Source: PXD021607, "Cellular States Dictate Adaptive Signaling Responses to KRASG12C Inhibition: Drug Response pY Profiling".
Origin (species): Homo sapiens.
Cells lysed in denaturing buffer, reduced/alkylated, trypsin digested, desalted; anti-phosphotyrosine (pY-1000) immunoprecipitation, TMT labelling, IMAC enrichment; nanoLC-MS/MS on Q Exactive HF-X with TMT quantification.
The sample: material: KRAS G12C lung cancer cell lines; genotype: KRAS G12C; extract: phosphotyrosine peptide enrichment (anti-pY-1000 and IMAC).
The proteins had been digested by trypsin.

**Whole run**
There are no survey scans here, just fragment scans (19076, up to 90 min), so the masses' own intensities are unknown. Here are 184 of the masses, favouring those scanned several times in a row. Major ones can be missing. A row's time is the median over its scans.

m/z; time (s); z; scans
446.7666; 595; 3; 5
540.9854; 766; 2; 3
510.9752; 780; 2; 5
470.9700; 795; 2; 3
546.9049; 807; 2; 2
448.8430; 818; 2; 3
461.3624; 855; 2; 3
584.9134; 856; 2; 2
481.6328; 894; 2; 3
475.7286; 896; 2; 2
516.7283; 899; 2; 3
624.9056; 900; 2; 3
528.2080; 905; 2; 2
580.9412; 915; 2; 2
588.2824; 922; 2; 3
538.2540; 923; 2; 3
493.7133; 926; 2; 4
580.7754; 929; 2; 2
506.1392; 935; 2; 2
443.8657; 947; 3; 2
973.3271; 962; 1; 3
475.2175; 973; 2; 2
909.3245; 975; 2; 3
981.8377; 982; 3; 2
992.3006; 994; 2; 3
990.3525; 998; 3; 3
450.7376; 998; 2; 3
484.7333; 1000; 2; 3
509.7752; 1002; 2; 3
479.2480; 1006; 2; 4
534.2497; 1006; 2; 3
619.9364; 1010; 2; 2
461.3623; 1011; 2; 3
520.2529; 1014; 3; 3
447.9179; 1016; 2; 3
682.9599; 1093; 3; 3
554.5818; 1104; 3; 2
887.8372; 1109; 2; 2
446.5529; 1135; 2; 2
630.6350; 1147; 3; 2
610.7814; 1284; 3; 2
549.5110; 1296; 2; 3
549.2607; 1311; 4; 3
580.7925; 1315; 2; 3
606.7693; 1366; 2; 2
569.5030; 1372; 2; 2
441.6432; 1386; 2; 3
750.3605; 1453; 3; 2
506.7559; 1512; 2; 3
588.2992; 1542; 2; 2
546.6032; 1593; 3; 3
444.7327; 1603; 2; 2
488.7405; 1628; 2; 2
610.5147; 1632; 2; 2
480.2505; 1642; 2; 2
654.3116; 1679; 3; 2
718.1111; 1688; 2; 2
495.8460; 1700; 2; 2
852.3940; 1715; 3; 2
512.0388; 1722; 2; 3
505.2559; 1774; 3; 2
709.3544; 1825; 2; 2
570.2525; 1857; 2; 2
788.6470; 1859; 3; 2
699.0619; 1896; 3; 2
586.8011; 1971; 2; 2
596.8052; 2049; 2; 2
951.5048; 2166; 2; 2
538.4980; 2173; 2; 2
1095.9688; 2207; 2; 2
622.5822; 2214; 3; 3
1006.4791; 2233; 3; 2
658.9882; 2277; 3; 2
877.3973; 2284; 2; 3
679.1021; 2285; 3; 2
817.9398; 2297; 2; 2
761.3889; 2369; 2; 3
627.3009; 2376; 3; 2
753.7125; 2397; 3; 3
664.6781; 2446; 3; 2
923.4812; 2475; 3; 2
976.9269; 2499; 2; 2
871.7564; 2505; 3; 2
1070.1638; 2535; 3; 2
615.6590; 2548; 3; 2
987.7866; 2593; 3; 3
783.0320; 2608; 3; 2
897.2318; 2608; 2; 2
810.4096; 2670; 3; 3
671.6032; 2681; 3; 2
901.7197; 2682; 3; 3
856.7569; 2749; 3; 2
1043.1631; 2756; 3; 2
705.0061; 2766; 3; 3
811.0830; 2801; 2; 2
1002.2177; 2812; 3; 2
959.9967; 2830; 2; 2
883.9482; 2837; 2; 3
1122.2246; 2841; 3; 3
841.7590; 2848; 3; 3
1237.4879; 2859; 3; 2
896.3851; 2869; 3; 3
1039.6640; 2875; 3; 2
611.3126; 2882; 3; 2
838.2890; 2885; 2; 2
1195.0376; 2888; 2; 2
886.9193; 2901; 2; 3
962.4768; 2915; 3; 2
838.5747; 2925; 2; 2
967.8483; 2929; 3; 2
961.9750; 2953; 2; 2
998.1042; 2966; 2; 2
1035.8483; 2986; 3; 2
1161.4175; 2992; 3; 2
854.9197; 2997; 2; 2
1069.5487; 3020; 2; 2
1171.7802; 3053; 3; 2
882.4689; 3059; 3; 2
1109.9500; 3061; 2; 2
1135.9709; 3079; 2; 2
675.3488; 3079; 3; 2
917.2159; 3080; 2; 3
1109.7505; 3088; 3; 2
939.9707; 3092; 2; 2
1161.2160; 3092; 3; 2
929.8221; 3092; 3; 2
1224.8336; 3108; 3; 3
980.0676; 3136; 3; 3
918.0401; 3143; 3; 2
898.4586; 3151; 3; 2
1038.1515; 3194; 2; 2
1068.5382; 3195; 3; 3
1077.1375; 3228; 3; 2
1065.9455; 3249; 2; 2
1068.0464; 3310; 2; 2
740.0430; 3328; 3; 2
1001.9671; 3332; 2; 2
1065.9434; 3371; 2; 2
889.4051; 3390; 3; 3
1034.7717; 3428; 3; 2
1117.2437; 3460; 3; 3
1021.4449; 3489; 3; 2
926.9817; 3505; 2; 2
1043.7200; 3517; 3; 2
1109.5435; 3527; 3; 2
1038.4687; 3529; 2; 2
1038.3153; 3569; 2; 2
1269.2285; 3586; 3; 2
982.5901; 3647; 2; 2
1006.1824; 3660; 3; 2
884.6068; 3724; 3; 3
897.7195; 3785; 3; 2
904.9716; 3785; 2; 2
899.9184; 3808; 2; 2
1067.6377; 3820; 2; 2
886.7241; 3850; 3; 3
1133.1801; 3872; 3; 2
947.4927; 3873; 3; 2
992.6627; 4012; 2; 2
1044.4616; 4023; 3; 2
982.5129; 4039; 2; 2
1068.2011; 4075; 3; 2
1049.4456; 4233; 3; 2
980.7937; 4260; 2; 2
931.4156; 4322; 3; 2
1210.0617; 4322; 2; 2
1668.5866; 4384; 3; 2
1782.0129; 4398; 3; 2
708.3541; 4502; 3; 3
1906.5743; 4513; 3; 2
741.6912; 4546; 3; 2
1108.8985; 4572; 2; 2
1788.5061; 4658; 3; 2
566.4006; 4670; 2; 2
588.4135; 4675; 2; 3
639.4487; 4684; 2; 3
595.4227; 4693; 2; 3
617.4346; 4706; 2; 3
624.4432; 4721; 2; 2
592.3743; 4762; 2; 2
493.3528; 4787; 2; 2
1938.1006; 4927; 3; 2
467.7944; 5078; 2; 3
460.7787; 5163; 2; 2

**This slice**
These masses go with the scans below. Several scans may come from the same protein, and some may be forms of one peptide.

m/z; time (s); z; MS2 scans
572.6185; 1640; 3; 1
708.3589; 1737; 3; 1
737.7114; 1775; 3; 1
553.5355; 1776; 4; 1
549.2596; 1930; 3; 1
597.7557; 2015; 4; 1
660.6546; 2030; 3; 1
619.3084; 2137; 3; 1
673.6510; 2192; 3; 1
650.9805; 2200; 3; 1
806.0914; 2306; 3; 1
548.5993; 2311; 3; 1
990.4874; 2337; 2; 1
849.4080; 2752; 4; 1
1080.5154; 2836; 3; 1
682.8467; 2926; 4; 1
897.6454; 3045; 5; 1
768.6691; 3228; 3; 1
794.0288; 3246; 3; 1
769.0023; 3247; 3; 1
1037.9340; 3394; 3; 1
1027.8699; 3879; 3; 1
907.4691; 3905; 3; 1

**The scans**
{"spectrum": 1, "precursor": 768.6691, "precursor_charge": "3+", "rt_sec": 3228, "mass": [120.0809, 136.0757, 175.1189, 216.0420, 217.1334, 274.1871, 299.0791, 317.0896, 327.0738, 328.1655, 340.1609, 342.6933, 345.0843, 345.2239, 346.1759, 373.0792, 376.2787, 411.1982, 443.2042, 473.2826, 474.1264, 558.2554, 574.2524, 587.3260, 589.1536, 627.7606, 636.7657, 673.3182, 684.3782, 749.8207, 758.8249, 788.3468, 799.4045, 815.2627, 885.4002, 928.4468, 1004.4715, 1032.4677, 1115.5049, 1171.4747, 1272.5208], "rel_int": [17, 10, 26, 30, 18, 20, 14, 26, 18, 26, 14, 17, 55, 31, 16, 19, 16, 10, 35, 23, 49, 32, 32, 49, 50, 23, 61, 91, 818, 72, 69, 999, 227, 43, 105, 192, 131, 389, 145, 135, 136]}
Interpreted peaks: 788.3468 -> b4, 684.3782 -> y6, 1032.4677 -> b6, 799.4045 -> y7, 928.4468 -> y8, 1115.5049 -> b7-H2O, 1272.5208 -> y10, 1171.4747 -> y9, 1004.4715 -> a6, 885.4002 -> b5, 673.3182 -> b3, 749.8207 -> y12-H2O++, 758.8249 -> y12++, 636.7657 -> y10++, 345.0843 -> int(TY[Phospho]), 589.1536 -> int(TY[Phospho]ED), 474.1264 -> int(TY[Phospho]E), 587.3260 -> y5, 574.2524 -> b2, 345.2239 -> y3, 216.0420 -> Y(ph) immonium, 175.1189 -> y1, 317.0896 -> int(TY[Phospho]-CO), 328.1655 -> int(PFT-H2O), 627.7606 -> y10-H2O++, 473.2826 -> y4, 274.1871 -> y2, 373.0792 -> int(Y[Phospho]E), 327.0738 -> int(TY[Phospho]-H2O), 342.6933 -> y6++, 120.0809 -> F immonium, 346.1759 -> int(PFT), 340.1609 -> int(PNQ), 136.0757 -> Y immonium, 411.1982 -> int(PNQA)
Best match: [TMT6plex]-TY[Phospho]VDPFTY[Phospho]EDPNQAVR
ID confidence: near certain, 98%

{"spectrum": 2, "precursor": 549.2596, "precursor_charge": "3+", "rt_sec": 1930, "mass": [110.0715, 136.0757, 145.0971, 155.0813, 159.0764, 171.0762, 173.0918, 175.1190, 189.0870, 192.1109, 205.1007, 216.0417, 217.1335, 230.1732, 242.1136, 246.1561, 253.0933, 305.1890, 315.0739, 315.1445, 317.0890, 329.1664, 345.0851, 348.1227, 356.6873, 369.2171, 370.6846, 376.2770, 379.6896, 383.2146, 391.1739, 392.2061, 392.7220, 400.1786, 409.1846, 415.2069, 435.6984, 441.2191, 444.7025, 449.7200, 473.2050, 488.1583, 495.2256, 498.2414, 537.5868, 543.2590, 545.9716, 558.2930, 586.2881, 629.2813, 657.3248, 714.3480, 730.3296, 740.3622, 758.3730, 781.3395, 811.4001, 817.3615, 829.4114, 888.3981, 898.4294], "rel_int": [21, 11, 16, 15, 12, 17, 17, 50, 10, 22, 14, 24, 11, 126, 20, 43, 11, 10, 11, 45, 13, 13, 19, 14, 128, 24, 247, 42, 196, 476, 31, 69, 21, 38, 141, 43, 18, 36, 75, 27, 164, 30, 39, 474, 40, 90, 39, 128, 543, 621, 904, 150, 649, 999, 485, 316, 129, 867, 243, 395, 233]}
Interpreted peaks: 740.3622 -> b4-H2O, 657.3248 -> b3, 817.3615 -> y7, 730.3296 -> y6, 629.2813 -> y5, 586.2881 -> b2, 758.3730 -> b4, 383.2146 -> y3, 498.2414 -> y4, 888.3981 -> y8, 829.4114 -> b5, 898.4294 -> b6-H2O, 409.1846 -> y7++, 811.4001 -> b5-H2O, 558.2930 -> a2, 543.2590 -> parent-H2O+++, 444.7025 -> y8++, 175.1190 -> y1, 315.1445 -> y5++, 246.1561 -> y2, 495.2256 -> y9++, 400.1786 -> y7-H2O++, 216.0417 -> Y(ph) immonium, 192.1109 -> y3++, 110.0715 -> H immonium, 435.6984 -> y8-H2O++, 171.0762 -> int(ST-H2O), 173.0918 -> int(AT), 145.0971 -> int(AT-CO), 155.0813 -> int(AT-H2O), 348.1227 -> int(TMD), 159.0764 -> int(AS), 253.0933 -> int(DH), 136.0757 -> Y immonium, 189.0870 -> int(ST)
Best match: [TMT6plex]-Y[Phospho]LATASTMDHAR
ID confidence: near certain, 99%

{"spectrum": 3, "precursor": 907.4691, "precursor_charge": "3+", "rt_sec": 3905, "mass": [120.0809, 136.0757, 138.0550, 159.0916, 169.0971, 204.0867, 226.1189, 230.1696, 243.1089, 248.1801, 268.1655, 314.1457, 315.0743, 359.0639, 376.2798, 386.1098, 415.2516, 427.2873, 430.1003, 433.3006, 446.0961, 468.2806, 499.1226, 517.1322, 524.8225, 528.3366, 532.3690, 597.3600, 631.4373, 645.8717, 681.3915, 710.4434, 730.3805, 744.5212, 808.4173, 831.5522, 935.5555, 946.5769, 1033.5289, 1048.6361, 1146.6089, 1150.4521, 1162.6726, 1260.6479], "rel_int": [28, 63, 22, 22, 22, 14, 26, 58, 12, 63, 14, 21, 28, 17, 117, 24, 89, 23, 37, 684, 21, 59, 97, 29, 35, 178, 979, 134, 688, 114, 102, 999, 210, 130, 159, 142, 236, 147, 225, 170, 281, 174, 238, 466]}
Interpreted peaks: 710.4434 -> b5-H3PO4, 532.3690 -> y3, 631.4373 -> y4, 433.3006 -> y2, 1260.6479 -> b9, 1146.6089 -> b8, 1162.6726 -> b9-H3PO4, 935.5555 -> b7-H3PO4, 1033.5289 -> b7, 730.3805 -> y11++, 528.3366 -> b3, 1048.6361 -> b8-H3PO4, 808.4173 -> b5, 946.5769 -> y7, 831.5522 -> y6, 597.3600 -> b4-H3PO4, 744.5212 -> y5, 376.2798 -> y1, 415.2516 -> b2, 136.0757 -> Y immonium, 230.1696 -> cleaved tag, 430.1003 -> int(AY[Phospho]D), 517.1322 -> int(AY[Phospho]DS), 315.0743 -> int(AY[Phospho]), 226.1189 -> int(PQ), 386.1098 -> int(AAY[Phospho]), 446.0961 -> int(Y[Phospho]DS), 314.1457 -> int(NQA), 359.0639 -> int(Y[Phospho]D), 243.1089 -> int(NQ)
Best match: [TMT6plex]-NAIS[Phospho]LPQLNQAAY[Phospho]DSLVVGK[TMT6plex] via the M+1 peak
ID confidence: near certain, 99%

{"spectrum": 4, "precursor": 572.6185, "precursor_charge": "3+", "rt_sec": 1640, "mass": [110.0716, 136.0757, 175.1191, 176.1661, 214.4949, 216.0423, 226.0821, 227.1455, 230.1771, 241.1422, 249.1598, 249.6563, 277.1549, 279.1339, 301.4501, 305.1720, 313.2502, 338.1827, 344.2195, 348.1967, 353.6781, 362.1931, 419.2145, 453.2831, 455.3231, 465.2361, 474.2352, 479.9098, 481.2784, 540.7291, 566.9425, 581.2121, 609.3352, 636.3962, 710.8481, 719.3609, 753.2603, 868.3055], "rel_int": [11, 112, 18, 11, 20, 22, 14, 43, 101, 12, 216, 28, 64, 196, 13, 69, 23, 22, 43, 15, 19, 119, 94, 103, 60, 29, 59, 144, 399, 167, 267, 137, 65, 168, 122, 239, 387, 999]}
Interpreted peaks: 481.2784 -> b3, 566.9425 -> parent-NH3+++, 719.3609 -> b8++, 279.1339 -> y2, 636.3962 -> y3, 540.7291 -> b7++, 710.8481 -> b8-NH3++, 362.1931 -> b5++, 136.0757 -> Y immonium, 453.2831 -> a3, 419.2145 -> b6++, 305.1720 -> b4++, 609.3352 -> b4, 455.3231 -> int(K[TMT6plex]P), 344.2195 -> b2, 216.0423 -> Y(ph) immonium, 353.6781 -> b5-NH3++, 241.1422 -> b3++, 110.0716 -> H immonium
Best match: [TMT6plex]-GGHQNNY[Phospho]K[TMT6plex]PY
ID confidence: near certain, 99%

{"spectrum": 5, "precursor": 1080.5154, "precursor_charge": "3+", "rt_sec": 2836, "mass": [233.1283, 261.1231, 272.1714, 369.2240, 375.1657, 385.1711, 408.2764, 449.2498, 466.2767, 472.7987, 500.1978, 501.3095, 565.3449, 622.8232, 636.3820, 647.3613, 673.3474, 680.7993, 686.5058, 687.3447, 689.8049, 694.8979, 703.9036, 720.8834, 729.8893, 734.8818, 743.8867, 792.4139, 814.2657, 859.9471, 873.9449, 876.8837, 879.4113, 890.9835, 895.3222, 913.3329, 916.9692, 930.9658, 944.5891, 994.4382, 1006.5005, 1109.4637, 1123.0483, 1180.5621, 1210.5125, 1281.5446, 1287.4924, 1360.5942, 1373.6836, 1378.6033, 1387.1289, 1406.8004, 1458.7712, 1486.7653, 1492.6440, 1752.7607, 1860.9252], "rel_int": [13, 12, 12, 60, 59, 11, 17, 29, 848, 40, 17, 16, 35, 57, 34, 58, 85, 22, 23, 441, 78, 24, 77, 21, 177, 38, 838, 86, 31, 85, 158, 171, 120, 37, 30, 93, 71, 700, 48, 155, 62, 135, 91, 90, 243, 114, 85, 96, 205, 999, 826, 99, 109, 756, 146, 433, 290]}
Interpreted peaks: 1378.6033 -> y12, 466.2767 -> y4, 743.8867 -> b8++, 1387.1289 -> b19++, 1486.7653 -> b8, 930.9658 -> b11++, 687.3447 -> b7++, 1752.7607 -> y15, 1860.9252 -> b11, 1210.5125 -> y10, 1373.6836 -> b7, 876.8837 -> y15++, 873.9449 -> b10++, 994.4382 -> y8, 1492.6440 -> y13, 1109.4637 -> y9, 879.4113 -> y7, 1281.5446 -> y11, 1458.7712 -> a8, 1360.5942 -> y12-H2O, 1123.0483 -> b15++, 1180.5621 -> b16++, 792.4139 -> b9++, 689.8049 -> y12++, 1006.5005 -> b13-NH3++, 369.2240 -> y3, 375.1657 -> int(PYN), 622.8232 -> b6++, 944.5891 -> b4, 472.7987 -> b4++, 734.8818 -> b8-H2O++, 565.3449 -> y5, 636.3820 -> y6, 449.2498 -> y4-NH3, 686.5058 -> b2, 680.7993 -> y12-H2O++, 408.2764 -> b3++, 500.1978 -> int(PATDD), 501.3095 -> b5++, 233.1283 -> int(PY-CO), 272.1714 -> y2, 261.1231 -> int(PY), 385.1711 -> int(PATD)
Best match: [TMT6plex]-VK[TMT6plex]EEGY[Phospho]ELPYNPATDDY[Phospho]AVPPPR via the M+1 peak
ID confidence: near certain, 99%

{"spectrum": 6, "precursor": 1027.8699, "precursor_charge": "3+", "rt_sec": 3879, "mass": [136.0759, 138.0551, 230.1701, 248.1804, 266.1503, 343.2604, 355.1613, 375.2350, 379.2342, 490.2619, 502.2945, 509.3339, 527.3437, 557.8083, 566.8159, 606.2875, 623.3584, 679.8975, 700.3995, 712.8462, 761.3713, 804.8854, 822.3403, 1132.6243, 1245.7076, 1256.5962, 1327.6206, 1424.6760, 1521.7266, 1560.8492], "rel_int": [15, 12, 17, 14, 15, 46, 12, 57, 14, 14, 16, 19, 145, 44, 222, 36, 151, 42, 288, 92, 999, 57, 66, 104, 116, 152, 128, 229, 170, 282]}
Interpreted peaks: 761.3713 -> y13++, 700.3995 -> y6, 1560.8492 -> b13, 1424.6760 -> y12, 1521.7266 -> y13, 1256.5962 -> y10, 527.3437 -> b3, 1327.6206 -> y11, 1245.7076 -> b10, 1132.6243 -> b9, 712.8462 -> y12++, 375.2350 -> y3, 804.8854 -> y14++, 343.2604 -> b1, 606.2875 -> int(PPGPQE), 509.3339 -> b3-H2O, 230.1701 -> cleaved tag, 266.1503 -> int(PPA), 136.0759 -> Y immonium, 379.2342 -> int(PPAL), 490.2619 -> y4, 355.1613 -> int(PQE)
Best match: [TMT6plex]-LPSPPGPQELLDSPPALY[Phospho]AEPLDSLR
ID confidence: very likely, 90%

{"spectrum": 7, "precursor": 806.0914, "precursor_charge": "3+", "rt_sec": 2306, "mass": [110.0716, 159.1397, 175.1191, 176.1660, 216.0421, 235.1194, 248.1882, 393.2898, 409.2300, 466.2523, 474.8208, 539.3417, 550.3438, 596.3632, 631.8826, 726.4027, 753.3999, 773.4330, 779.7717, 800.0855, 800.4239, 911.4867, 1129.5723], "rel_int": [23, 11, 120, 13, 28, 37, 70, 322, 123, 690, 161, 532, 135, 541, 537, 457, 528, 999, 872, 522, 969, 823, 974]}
Interpreted peaks: 773.4330 -> parent-H3PO4+++, 800.4239 -> parent-NH3+++, 911.4867 -> y8, 466.2523 -> y4, 596.3632 -> b6++, 631.8826 -> b7++, 539.3417 -> b5++, 753.3999 -> b8++, 800.0855 -> parent-H2O+++, 726.4027 -> y6, 393.2898 -> b3++, 474.8208 -> b4++, 409.2300 -> y3, 175.1191 -> y1, 235.1194 -> int(PH), 216.0421 -> Y(ph) immonium, 110.0716 -> H immonium
Best match: [TMT6plex]-K[TMT6plex]VVYENAY[Phospho]GQFIGPHR
ID confidence: near certain, 99%

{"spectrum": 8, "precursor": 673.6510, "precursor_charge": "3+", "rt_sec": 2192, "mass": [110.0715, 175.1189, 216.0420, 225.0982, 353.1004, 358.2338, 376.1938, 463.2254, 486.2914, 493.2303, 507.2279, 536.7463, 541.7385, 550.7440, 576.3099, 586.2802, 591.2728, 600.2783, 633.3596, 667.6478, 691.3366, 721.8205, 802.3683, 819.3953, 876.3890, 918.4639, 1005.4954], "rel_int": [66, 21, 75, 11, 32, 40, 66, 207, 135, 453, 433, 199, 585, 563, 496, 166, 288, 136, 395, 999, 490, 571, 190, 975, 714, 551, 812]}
Interpreted peaks: 667.6478 -> parent-NH3+++, 819.3953 -> y8, 1005.4954 -> y10, 876.3890 -> b4, 541.7385 -> b6-H2O++, 721.8205 -> b9++, 550.7440 -> b6++, 918.4639 -> y9, 576.3099 -> y6, 691.3366 -> y7, 507.2279 -> b5++, 633.3596 -> b3, 591.2728 -> b7-H2O++, 463.2254 -> y5, 802.3683 -> y8-NH3, 600.2783 -> b7++, 486.2914 -> b2, 216.0420 -> Y(ph) immonium, 376.1938 -> y4, 110.0715 -> H immonium, 358.2338 -> b1, 175.1189 -> y1, 225.0982 -> int(HS)
Best match: [TMT6plex]-QQFY[Phospho]HSVQDLSGGSR via the M+1 peak
ID confidence: near certain, 99%

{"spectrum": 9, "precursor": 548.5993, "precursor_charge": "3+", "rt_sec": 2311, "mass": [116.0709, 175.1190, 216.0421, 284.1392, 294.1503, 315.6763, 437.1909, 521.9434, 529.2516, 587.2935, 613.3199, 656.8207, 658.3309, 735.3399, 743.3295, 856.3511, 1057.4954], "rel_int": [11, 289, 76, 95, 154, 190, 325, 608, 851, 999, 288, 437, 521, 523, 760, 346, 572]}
Interpreted peaks: 587.2935 -> y4, 529.2516 -> b6++, 1057.4954 -> b6, 735.3399 -> b9++, 658.3309 -> y5, 856.3511 -> b4-NH3, 437.1909 -> b4++, 175.1190 -> y1, 613.3199 -> b3-NH3, 315.6763 -> b3++, 294.1503 -> y4++, 284.1392 -> int(PW), 216.0421 -> Y(ph) immonium
Best match: [TMT6plex]-ERDY[Phospho]IAPWER
ID confidence: near certain, 99%

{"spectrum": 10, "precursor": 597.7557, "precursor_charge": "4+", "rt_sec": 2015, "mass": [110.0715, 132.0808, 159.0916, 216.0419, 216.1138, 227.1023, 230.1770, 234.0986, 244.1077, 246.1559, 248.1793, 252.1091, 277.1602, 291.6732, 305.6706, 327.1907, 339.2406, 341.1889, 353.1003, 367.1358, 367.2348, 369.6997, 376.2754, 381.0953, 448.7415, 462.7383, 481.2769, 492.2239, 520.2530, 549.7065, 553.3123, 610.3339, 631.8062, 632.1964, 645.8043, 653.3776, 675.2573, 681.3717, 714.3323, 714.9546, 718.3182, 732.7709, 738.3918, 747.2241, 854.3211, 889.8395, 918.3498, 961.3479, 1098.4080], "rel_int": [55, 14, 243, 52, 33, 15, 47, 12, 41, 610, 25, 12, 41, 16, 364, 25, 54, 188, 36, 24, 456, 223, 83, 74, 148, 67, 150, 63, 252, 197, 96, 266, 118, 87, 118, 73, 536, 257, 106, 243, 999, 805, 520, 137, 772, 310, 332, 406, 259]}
Interpreted peaks: 718.3182 -> y6, 732.7709 -> y12++, 854.3211 -> y14++, 246.1559 -> y2, 675.2573 -> y11++, 738.3918 -> b5, 367.2348 -> b1, 961.3479 -> y7, 305.6706 -> b3++, 918.3498 -> y16++, 889.8395 -> y15++, 610.3339 -> b3, 1098.4080 -> y8, 681.3717 -> b4, 520.2530 -> b7++, 714.9546 -> b16+++, 159.0916 -> W immonium, 369.6997 -> b5++, 549.7065 -> y8++, 341.1889 -> b4++, 645.8043 -> b10++, 714.3323 -> b11++, 553.3123 -> b2, 381.0953 -> int(HY[Phospho]), 653.3776 -> a4, 462.7383 -> b6++, 492.2239 -> y4, 110.0715 -> H immonium, 339.2406 -> a1, 216.0419 -> Y(ph) immonium, 277.1602 -> b2++, 244.1077 -> int(WG), 353.1003 -> int(HY[Phospho]-CO), 216.1138 -> int(WG-CO), 367.1358 -> int(DGGH), 227.1023 -> int(PE), 252.1091 -> int(GGH)
Best match: [TMT6plex]-HWGAGWDGGHHY[Phospho]PEMDAR
ID confidence: near certain, 99%

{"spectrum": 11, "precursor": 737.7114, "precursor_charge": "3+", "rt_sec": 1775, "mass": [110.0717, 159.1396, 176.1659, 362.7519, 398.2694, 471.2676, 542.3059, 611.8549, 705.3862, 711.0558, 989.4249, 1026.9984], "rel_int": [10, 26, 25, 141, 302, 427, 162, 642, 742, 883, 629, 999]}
Interpreted peaks: 611.8549 -> b8++, 989.4249 -> y9, 471.2676 -> y5, 398.2694 -> b3++, 542.3059 -> y6, 362.7519 -> b2++, 110.0717 -> H immonium
Best match: [TMT6plex]-HK[TMT6plex]APGSADY[Phospho]GFAPAAGR
ID confidence: very likely, 90%

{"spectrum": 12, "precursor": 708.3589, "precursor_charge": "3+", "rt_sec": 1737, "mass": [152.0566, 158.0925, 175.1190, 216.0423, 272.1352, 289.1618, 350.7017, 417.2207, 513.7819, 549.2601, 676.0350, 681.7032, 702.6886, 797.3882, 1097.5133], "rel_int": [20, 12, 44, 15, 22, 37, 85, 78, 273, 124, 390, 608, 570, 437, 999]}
Interpreted peaks: 1097.5133 -> y8, 702.6886 -> parent-NH3+++, 797.3882 -> b11++, 513.7819 -> b7++, 549.2601 -> y8++, 350.7017 -> b4++, 417.2207 -> y3, 175.1190 -> y1, 289.1618 -> y2, 272.1352 -> y2-NH3, 216.0423 -> Y(ph) immonium, 158.0925 -> y1-NH3
Best match: [TMT6plex]-EGQRPTQPVY[Phospho]QIQNR
ID confidence: very likely, 90%

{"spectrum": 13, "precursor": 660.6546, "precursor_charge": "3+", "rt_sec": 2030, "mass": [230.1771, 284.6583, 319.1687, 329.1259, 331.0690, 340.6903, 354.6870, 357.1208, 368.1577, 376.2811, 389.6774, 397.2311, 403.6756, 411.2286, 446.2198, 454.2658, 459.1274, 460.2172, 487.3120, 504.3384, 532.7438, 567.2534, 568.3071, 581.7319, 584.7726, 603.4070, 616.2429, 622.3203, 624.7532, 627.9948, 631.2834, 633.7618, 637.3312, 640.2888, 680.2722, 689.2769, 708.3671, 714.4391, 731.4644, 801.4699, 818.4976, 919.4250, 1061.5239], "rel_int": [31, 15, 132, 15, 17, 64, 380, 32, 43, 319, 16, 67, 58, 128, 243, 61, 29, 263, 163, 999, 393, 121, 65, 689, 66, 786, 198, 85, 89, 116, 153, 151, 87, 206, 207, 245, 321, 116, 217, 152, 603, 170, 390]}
Interpreted peaks: 504.3384 -> y2, 603.4070 -> y3, 581.7319 -> b7++, 818.4976 -> y5, 532.7438 -> b7-H3PO4++, 1061.5239 -> y6, 354.6870 -> b5-H3PO4++, 708.3671 -> b5-H3PO4, 376.2811 -> y1, 460.2172 -> b6++, 689.2769 -> b9++, 731.4644 -> y4, 680.2722 -> b9-H2O++, 640.2888 -> b9-H3PO4++, 616.2429 -> b8-H2O++, 919.4250 -> b6, 487.3120 -> y2-NH3, 801.4699 -> y5-NH3, 319.1687 -> b4-H3PO4++, 411.2286 -> b6-H3PO4++, 627.9948 -> parent-H3PO4+++, 714.4391 -> y4-NH3, 637.3312 -> b4-H3PO4, 568.3071 -> b3, 454.2658 -> b2, 403.6756 -> b5++, 368.1577 -> b4++, 357.1208 -> int(LY[Phospho]), 459.1274 -> int(Y[Phospho]SQ), 331.0690 -> int(Y[Phospho]S), 284.6583 -> b3++, 329.1259 -> int(LY[Phospho]-CO)
Best match: [TMT6plex]-SHNS[Phospho]ALY[Phospho]SQVQK[TMT6plex]
ID confidence: near certain, 98%

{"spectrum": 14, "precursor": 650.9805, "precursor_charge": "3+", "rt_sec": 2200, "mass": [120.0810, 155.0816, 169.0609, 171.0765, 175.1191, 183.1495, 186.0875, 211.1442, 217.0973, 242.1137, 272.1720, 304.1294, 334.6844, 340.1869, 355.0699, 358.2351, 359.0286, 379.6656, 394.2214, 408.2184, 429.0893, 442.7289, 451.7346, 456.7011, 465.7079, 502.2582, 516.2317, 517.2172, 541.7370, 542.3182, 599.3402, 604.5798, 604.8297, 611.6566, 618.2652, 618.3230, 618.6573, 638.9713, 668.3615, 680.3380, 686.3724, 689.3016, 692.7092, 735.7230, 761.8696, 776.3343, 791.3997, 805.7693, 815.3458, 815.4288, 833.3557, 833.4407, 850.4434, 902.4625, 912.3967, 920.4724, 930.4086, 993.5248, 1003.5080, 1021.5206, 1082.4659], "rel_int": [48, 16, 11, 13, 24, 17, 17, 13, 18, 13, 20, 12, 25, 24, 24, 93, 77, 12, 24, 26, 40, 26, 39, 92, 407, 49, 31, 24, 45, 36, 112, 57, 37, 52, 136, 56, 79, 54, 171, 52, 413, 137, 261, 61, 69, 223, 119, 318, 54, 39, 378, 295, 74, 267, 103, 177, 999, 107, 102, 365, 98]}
Interpreted peaks: 930.4086 -> y8, 686.3724 -> b5, 465.7079 -> y8++, 833.3557 -> y7, 1021.5206 -> b8, 833.4407 -> b6, 902.4625 -> b7-H2O, 776.3343 -> y6, 920.4724 -> b7, 668.3615 -> b5-H2O, 689.3016 -> y5, 618.2652 -> y4, 599.3402 -> b4, 993.5248 -> a8, 912.3967 -> y8-H2O, 1003.5080 -> b8-H2O, 456.7011 -> y8-H2O++, 618.6573 -> parent-H3PO4+++ M+1, 618.3230 -> parent-H3PO4+++, 815.3458 -> y7-H2O, 120.0810 -> F immonium, 815.4288 -> b6-H2O, 542.3182 -> b3, 516.2317 -> y9++, 175.1191 -> y1, 517.2172 -> y3, 155.0816 -> int(PG), 242.1137 -> int(PSG), 379.6656 -> y6-H2O++
Best match: [TMT6plex]-QPSGSFSTPGSATY[Phospho]VR
ID confidence: near certain, 99%

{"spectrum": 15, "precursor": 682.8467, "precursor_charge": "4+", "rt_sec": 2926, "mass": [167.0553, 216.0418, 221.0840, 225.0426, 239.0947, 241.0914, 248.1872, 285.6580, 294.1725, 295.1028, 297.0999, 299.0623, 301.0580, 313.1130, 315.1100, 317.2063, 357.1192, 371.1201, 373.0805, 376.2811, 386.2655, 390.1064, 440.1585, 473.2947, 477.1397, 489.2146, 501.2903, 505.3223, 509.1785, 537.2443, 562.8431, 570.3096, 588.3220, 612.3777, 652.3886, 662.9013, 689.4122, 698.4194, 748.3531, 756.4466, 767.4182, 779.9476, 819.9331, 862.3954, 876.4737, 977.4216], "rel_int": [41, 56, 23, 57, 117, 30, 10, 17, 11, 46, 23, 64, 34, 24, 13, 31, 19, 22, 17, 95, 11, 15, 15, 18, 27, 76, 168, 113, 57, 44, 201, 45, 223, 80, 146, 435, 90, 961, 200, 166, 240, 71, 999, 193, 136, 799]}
Interpreted peaks: 819.9331 -> y9++, 698.4194 -> y8++, 977.4216 -> b7, 662.9013 -> y7++, 767.4182 -> y4, 588.3220 -> b4, 562.8431 -> y5++, 748.3531 -> b5, 862.3954 -> b6, 501.2903 -> b3, 652.3886 -> y3, 876.4737 -> y10++, 505.3223 -> y2, 376.2811 -> y1, 689.4122 -> y8-H2O++, 612.3777 -> y6++, 216.0418 -> Y(ph) immonium, 570.3096 -> b4-H2O, 317.2063 -> b1, 477.1397 -> int(SC[Carbamidomethyl]ND), 473.2947 -> a3, 386.2655 -> a2
Best match: [TMT6plex]-SPSSC[Carbamidomethyl]NDLY[Phospho]ATVK[TMT6plex]DFEK[TMT6plex]
ID confidence: near certain, 98%

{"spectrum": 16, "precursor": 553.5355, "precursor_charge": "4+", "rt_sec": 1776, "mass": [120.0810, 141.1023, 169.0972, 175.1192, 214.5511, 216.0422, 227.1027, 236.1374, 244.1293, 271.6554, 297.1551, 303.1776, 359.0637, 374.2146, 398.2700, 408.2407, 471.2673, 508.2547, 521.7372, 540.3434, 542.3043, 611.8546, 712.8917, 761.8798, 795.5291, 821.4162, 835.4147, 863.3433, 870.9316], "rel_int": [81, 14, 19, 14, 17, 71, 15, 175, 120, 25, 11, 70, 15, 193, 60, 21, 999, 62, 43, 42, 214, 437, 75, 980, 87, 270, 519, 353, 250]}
The same neutral mass as scan 11, in a different charge state and at about the same time. The peaks in common include that scan's b3++, b8++, y5 and y6.
Interpreted peaks: 471.2673 -> y5, 761.8798 -> b10++, 835.4147 -> b11++, 611.8546 -> b8++, 870.9316 -> b12++, 542.3043 -> y6, 374.2146 -> y4, 236.1374 -> y5++, 795.5291 -> b3, 120.0810 -> F immonium, 216.0422 -> Y(ph) immonium, 303.1776 -> y3, 508.2547 -> b10+++, 398.2700 -> b3++, 271.6554 -> y6++, 408.2407 -> b8+++, 169.0972 -> int(AP), 359.0637 -> int(DY[Phospho]), 175.1192 -> y1, 141.1023 -> int(AP-CO), 297.1551 -> int(PAAG)
Best match: [TMT6plex]-HK[TMT6plex]APGSADY[Phospho]GFAPAAGR
ID confidence: near certain, 98%

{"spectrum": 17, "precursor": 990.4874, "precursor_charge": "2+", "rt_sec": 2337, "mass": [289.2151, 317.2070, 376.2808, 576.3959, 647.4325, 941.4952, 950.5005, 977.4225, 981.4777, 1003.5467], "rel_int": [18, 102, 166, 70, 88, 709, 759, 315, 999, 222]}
Relative to scan 15, the neutral mass is about 748.40 Da lighter. The peaks in common include that scan's b1, b7 and y1.
Interpreted peaks: 981.4777 -> parent-H2O++, 941.4952 -> parent-H3PO4++, 977.4225 -> b7, 1003.5467 -> y6, 376.2808 -> y1, 317.2070 -> b1, 647.4325 -> y4, 576.3959 -> y3
Best match: [TMT6plex]-SPSSC[Carbamidomethyl]NDLY[Phospho]ATVK[TMT6plex]
ID confidence: very likely, 90%

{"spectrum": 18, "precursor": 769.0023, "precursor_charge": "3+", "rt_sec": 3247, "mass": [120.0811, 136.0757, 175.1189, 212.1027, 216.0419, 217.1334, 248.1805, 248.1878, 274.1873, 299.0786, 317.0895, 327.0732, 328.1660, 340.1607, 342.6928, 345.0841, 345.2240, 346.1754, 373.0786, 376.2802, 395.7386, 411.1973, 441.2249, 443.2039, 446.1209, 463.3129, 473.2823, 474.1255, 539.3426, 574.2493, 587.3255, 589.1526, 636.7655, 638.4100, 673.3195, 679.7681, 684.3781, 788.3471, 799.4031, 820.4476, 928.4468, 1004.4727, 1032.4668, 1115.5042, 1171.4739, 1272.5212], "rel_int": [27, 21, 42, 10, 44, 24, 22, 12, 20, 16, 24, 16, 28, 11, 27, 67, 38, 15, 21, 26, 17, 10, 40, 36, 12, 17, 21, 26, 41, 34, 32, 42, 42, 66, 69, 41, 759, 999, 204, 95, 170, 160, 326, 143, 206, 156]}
Interpreted peaks: 788.3471 -> b4, 684.3781 -> y6, 1032.4668 -> b6, 1171.4739 -> y9, 799.4031 -> y7, 928.4468 -> y8, 1004.4727 -> a6, 1272.5212 -> y10, 1115.5042 -> b7-H2O, 673.3195 -> b3, 345.0841 -> int(TY[Phospho]), 216.0419 -> Y(ph) immonium, 589.1526 -> int(TY[Phospho]ED), 636.7655 -> y10++, 175.1189 -> y1, 345.2240 -> y3, 574.2493 -> b2, 587.3255 -> y5, 328.1660 -> int(PFT-H2O), 120.0811 -> F immonium, 342.6928 -> y6++, 474.1255 -> int(TY[Phospho]E), 317.0895 -> int(TY[Phospho]-CO), 473.2823 -> y4, 136.0757 -> Y immonium, 373.0786 -> int(Y[Phospho]E), 274.1873 -> y2, 327.0732 -> int(TY[Phospho]-H2O), 346.1754 -> int(PFT), 340.1607 -> int(PNQ), 411.1973 -> int(PNQA), 212.1027 -> int(PN)
Best match: [TMT6plex]-TY[Phospho]VDPFTY[Phospho]EDPNQAVR via the M+1 peak
ID confidence: near certain, 98%

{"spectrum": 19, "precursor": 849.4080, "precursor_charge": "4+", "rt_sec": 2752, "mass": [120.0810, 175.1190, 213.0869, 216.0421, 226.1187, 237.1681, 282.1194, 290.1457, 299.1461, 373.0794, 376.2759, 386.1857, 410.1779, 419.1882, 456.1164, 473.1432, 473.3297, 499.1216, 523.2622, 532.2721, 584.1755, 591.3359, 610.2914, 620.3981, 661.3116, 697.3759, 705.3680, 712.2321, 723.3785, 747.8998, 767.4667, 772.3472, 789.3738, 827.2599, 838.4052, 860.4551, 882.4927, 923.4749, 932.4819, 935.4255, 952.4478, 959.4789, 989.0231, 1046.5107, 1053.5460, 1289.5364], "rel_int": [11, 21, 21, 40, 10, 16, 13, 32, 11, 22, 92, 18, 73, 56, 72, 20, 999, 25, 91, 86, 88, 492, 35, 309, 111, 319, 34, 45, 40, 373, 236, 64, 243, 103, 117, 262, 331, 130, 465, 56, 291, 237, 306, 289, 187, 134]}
Interpreted peaks: 591.3359 -> b6++, 932.4819 -> b13++, 747.8998 -> b9++, 697.3759 -> b8++, 989.0231 -> b14++, 1046.5107 -> y9, 860.4551 -> b11++, 789.3738 -> y6, 959.4789 -> y8, 1053.5460 -> b15++, 1289.5364 -> y10, 923.4749 -> b13-H2O++, 661.3116 -> y5, 532.2721 -> y4, 772.3472 -> y6-NH3, 419.1882 -> y3, 216.0421 -> Y(ph) immonium, 290.1457 -> y2, 373.0794 -> int(EY[Phospho]), 213.0869 -> int(PD), 175.1190 -> y1, 386.1857 -> y6-H2O++, 226.1187 -> int(PQ)
Best match: [TMT6plex]-SQSEYK[TMT6plex]PDTPQSGLEY[Phospho]SGIQELEDR
ID confidence: near certain, 99%

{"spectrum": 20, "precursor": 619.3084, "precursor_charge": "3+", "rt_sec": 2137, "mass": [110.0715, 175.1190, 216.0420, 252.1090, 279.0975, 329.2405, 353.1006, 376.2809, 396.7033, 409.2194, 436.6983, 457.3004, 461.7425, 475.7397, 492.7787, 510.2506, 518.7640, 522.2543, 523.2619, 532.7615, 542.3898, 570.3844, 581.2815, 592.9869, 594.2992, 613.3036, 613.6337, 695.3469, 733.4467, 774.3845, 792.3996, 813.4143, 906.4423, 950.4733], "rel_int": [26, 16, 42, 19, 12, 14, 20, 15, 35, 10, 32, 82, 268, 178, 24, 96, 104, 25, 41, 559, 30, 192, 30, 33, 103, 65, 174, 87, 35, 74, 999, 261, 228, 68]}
Interpreted peaks: 792.3996 -> y7, 532.7615 -> b6++, 813.4143 -> b4, 906.4423 -> y8, 570.3844 -> b3, 475.7397 -> b5++, 613.6337 -> parent-NH3+++, 594.2992 -> y5, 695.3469 -> y6, 457.3004 -> b2, 774.3845 -> y7-H2O, 950.4733 -> b5, 613.3036 -> parent-H2O+++, 216.0420 -> Y(ph) immonium, 523.2619 -> y4, 396.7033 -> y7++, 581.2815 -> b7++, 542.3898 -> a3, 110.0715 -> H immonium, 522.2543 -> y9++, 252.1090 -> int(HN), 175.1190 -> y1, 329.2405 -> b1, 409.2194 -> y3
Best match: [TMT6plex]-VQIY[Phospho]HNPTANSFR
ID confidence: near certain, 99%

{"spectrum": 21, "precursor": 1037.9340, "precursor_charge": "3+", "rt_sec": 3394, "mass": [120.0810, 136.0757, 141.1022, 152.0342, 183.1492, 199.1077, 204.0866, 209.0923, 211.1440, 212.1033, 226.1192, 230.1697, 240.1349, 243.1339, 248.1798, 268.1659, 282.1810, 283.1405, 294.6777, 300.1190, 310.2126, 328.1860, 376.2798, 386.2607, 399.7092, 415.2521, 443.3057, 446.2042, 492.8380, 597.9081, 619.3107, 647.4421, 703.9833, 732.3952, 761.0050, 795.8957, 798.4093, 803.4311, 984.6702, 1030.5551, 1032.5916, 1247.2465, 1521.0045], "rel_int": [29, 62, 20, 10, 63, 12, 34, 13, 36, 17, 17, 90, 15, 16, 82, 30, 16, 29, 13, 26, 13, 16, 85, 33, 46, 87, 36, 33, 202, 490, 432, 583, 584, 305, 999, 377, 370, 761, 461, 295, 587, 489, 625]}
Interpreted peaks: 761.0050 -> b10++, 803.4311 -> y4, 1521.0045 -> b10, 703.9833 -> b9++, 647.4421 -> b8++, 597.9081 -> b7++, 984.6702 -> b5, 619.3107 -> y2, 795.8957 -> y11++, 732.3952 -> y3, 1030.5551 -> y6, 492.8380 -> b5++, 230.1697 -> cleaved tag, 415.2521 -> b2, 376.2798 -> y1, 183.1492 -> int(PI-CO), 136.0757 -> Y immonium, 211.1440 -> int(PI), 443.3057 -> b4++, 446.2042 -> int(PNAY), 283.1405 -> int(PNA), 212.1033 -> int(NP), 310.2126 -> int(VPI)
Best match: [TMT6plex]-NAIK[TMT6plex]VPIVINPNAYDNLAIY[Phospho]K[TMT6plex] via the M+1 peak
ID confidence: near certain, 99%

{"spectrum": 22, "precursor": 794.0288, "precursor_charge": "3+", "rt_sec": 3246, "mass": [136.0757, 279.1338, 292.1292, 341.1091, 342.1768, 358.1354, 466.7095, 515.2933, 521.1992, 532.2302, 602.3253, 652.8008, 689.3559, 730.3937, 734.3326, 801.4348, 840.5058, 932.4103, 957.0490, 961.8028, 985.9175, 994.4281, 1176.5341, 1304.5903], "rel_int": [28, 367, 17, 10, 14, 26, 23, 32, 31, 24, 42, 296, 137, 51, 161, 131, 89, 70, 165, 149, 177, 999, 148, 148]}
Interpreted peaks: 994.4281 -> b13++, 279.1338 -> y2, 652.8008 -> b8++, 985.9175 -> b13-NH3++, 734.3326 -> b9++, 1304.5903 -> b8, 1176.5341 -> b7, 932.4103 -> b5, 521.1992 -> int(YQND), 136.0757 -> Y immonium, 358.1354 -> int(QND), 532.2302 -> b6++, 466.7095 -> b5++, 292.1292 -> int(QY)
Best match: [TMT6plex]-SRTY[Phospho]DMIQYYQNDIPY via the M+1 peak
ID confidence: very likely, 85%
Lower-ranked matches: something else (long shot, 15%)

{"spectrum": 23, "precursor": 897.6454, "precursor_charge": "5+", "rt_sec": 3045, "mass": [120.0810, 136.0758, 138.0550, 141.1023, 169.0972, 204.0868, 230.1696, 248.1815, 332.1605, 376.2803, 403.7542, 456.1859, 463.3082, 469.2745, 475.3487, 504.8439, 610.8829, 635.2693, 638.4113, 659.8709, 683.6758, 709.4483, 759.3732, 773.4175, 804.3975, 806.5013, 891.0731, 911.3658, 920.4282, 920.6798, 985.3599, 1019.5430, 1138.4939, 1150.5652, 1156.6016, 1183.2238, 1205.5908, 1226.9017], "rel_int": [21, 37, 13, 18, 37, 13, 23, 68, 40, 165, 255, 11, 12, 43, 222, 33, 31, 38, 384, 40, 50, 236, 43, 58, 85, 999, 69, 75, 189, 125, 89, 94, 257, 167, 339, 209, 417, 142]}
Interpreted peaks: 806.5013 -> y5, 1205.5908 -> b18++, 638.4113 -> y3, 1156.6016 -> b18-H3PO4++, 403.7542 -> y5++, 709.4483 -> y4, 475.3487 -> y2, 1183.2238 -> b27+++, 376.2803 -> y1, 1226.9017 -> b28+++, 773.4175 -> b10-H2O++, 683.6758 -> b15+++, 469.2745 -> y6++, 332.1605 -> int(PAY), 659.8709 -> b7++, 136.0758 -> Y immonium, 169.0972 -> int(PA), 504.8439 -> b5-H3PO4++, 610.8829 -> b7-H3PO4++, 230.1696 -> cleaved tag, 120.0810 -> F immonium, 141.1023 -> int(PA-CO)
Best match: [TMT6plex]-RK[TMT6plex]PS[Phospho]VPDSASPADDSFVDPGERLY[Phospho]DLNMPAYVK[TMT6plex]
ID confidence: likely, 75%
Lower-ranked matches: [TMT6plex]-RK[TMT6plex]PS[Phospho]VPDSAS[Phospho]PADDSFVDPGERLYDLNMPAYVK[TMT6plex] (long shot, 10%); something else (long shot, 15%)
The peaks do not settle the modification site.

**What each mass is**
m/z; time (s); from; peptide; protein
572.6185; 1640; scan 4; [TMT6plex]-GGHQNNY[Phospho]K[TMT6plex]PY; HNRNPAB (or a close relative)
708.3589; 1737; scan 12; [TMT6plex]-EGQRPTQPVY[Phospho]QIQNR; SMG9
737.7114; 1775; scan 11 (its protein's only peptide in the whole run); [TMT6plex]-HK[TMT6plex]APGSADY[Phospho]GFAPAAGR; C6orf132 (rests on one peptide)
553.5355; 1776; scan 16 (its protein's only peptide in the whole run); [TMT6plex]-HK[TMT6plex]APGSADY[Phospho]GFAPAAGR; C6orf132 (rests on one peptide)
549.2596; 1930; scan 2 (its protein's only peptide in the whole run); [TMT6plex]-Y[Phospho]LATASTMDHAR; MBP (rests on one peptide)
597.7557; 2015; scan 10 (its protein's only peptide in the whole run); [TMT6plex]-HWGAGWDGGHHY[Phospho]PEMDAR; CDC42EP1 (rests on one peptide)
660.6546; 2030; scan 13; [TMT6plex]-SHNS[Phospho]ALY[Phospho]SQVQK[TMT6plex]; DOK1
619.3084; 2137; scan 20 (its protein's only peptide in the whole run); [TMT6plex]-VQIY[Phospho]HNPTANSFR; VASP (rests on one peptide)
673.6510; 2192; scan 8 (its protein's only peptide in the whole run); [TMT6plex]-QQFY[Phospho]HSVQDLSGGSR via the M+1 peak; ARAF (rests on one peptide)
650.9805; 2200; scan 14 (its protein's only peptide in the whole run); [TMT6plex]-QPSGSFSTPGSATY[Phospho]VR; SIPA1L3 (rests on one peptide)
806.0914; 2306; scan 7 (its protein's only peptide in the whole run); [TMT6plex]-K[TMT6plex]VVYENAY[Phospho]GQFIGPHR; TXNRD1 (rests on one peptide)
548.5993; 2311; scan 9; [TMT6plex]-ERDY[Phospho]IAPWER; SMG9
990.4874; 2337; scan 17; [TMT6plex]-SPSSC[Carbamidomethyl]NDLY[Phospho]ATVK[TMT6plex]; PAG1
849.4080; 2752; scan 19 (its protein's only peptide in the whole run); [TMT6plex]-SQSEYK[TMT6plex]PDTPQSGLEY[Phospho]SGIQELEDR; PKN2 (rests on one peptide)
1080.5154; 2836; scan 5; [TMT6plex]-VK[TMT6plex]EEGY[Phospho]ELPYNPATDDY[Phospho]AVPPPR via the M+1 peak; DOK1
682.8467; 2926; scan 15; [TMT6plex]-SPSSC[Carbamidomethyl]NDLY[Phospho]ATVK[TMT6plex]DFEK[TMT6plex]; PAG1
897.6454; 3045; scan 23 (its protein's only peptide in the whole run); [TMT6plex]-RK[TMT6plex]PS[Phospho]VPDSASPADDSFVDPGERLY[Phospho]DLNMPAYVK[TMT6plex] (site uncertain); NCK1 (rests on one peptide)
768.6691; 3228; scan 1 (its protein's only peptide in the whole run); [TMT6plex]-TY[Phospho]VDPFTY[Phospho]EDPNQAVR; EPHA4 (rests on one peptide)
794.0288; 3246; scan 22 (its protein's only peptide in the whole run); [TMT6plex]-SRTY[Phospho]DMIQYYQNDIPY via the M+1 peak; PI4KA (rests on one peptide)
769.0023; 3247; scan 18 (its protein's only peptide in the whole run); [TMT6plex]-TY[Phospho]VDPFTY[Phospho]EDPNQAVR via the M+1 peak; EPHA4 (rests on one peptide)
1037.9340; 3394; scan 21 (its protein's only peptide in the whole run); [TMT6plex]-NAIK[TMT6plex]VPIVINPNAYDNLAIY[Phospho]K[TMT6plex] via the M+1 peak; PEAK1 (rests on one peptide)
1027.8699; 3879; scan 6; [TMT6plex]-LPSPPGPQELLDSPPALY[Phospho]AEPLDSLR; DOK1
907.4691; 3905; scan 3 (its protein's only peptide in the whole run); [TMT6plex]-NAIS[Phospho]LPQLNQAAY[Phospho]DSLVVGK[TMT6plex] via the M+1 peak; CDC42EP1 (rests on one peptide)

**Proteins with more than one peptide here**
- Scans 3 and 10: 2 peptides of Cdc42 effector protein 1 (CDC42EP1, Q00587). These scans cover residues 118-137 and 320-337 of its 391 residues.
- Scans 5, 6 and 13: 3 peptides of Docking protein 1 (DOK1, Q99704). These scans cover residues 279-304, 393-415 and 443-454 of its 481 residues.
- Scans 9 and 12: 2 peptides of Nonsense-mediated mRNA decay factor SMG9 (SMG9, Q9H0W8). These scans cover residues 38-47 and 138-152 of its 520 residues.
- Scans 15 and 17: 2 peptides of Phosphoprotein associated with glycosphingolipid-enriched microdomains 1 (PAG1, Q9NWQ8). These scans cover residues 351-367 of its 432 residues.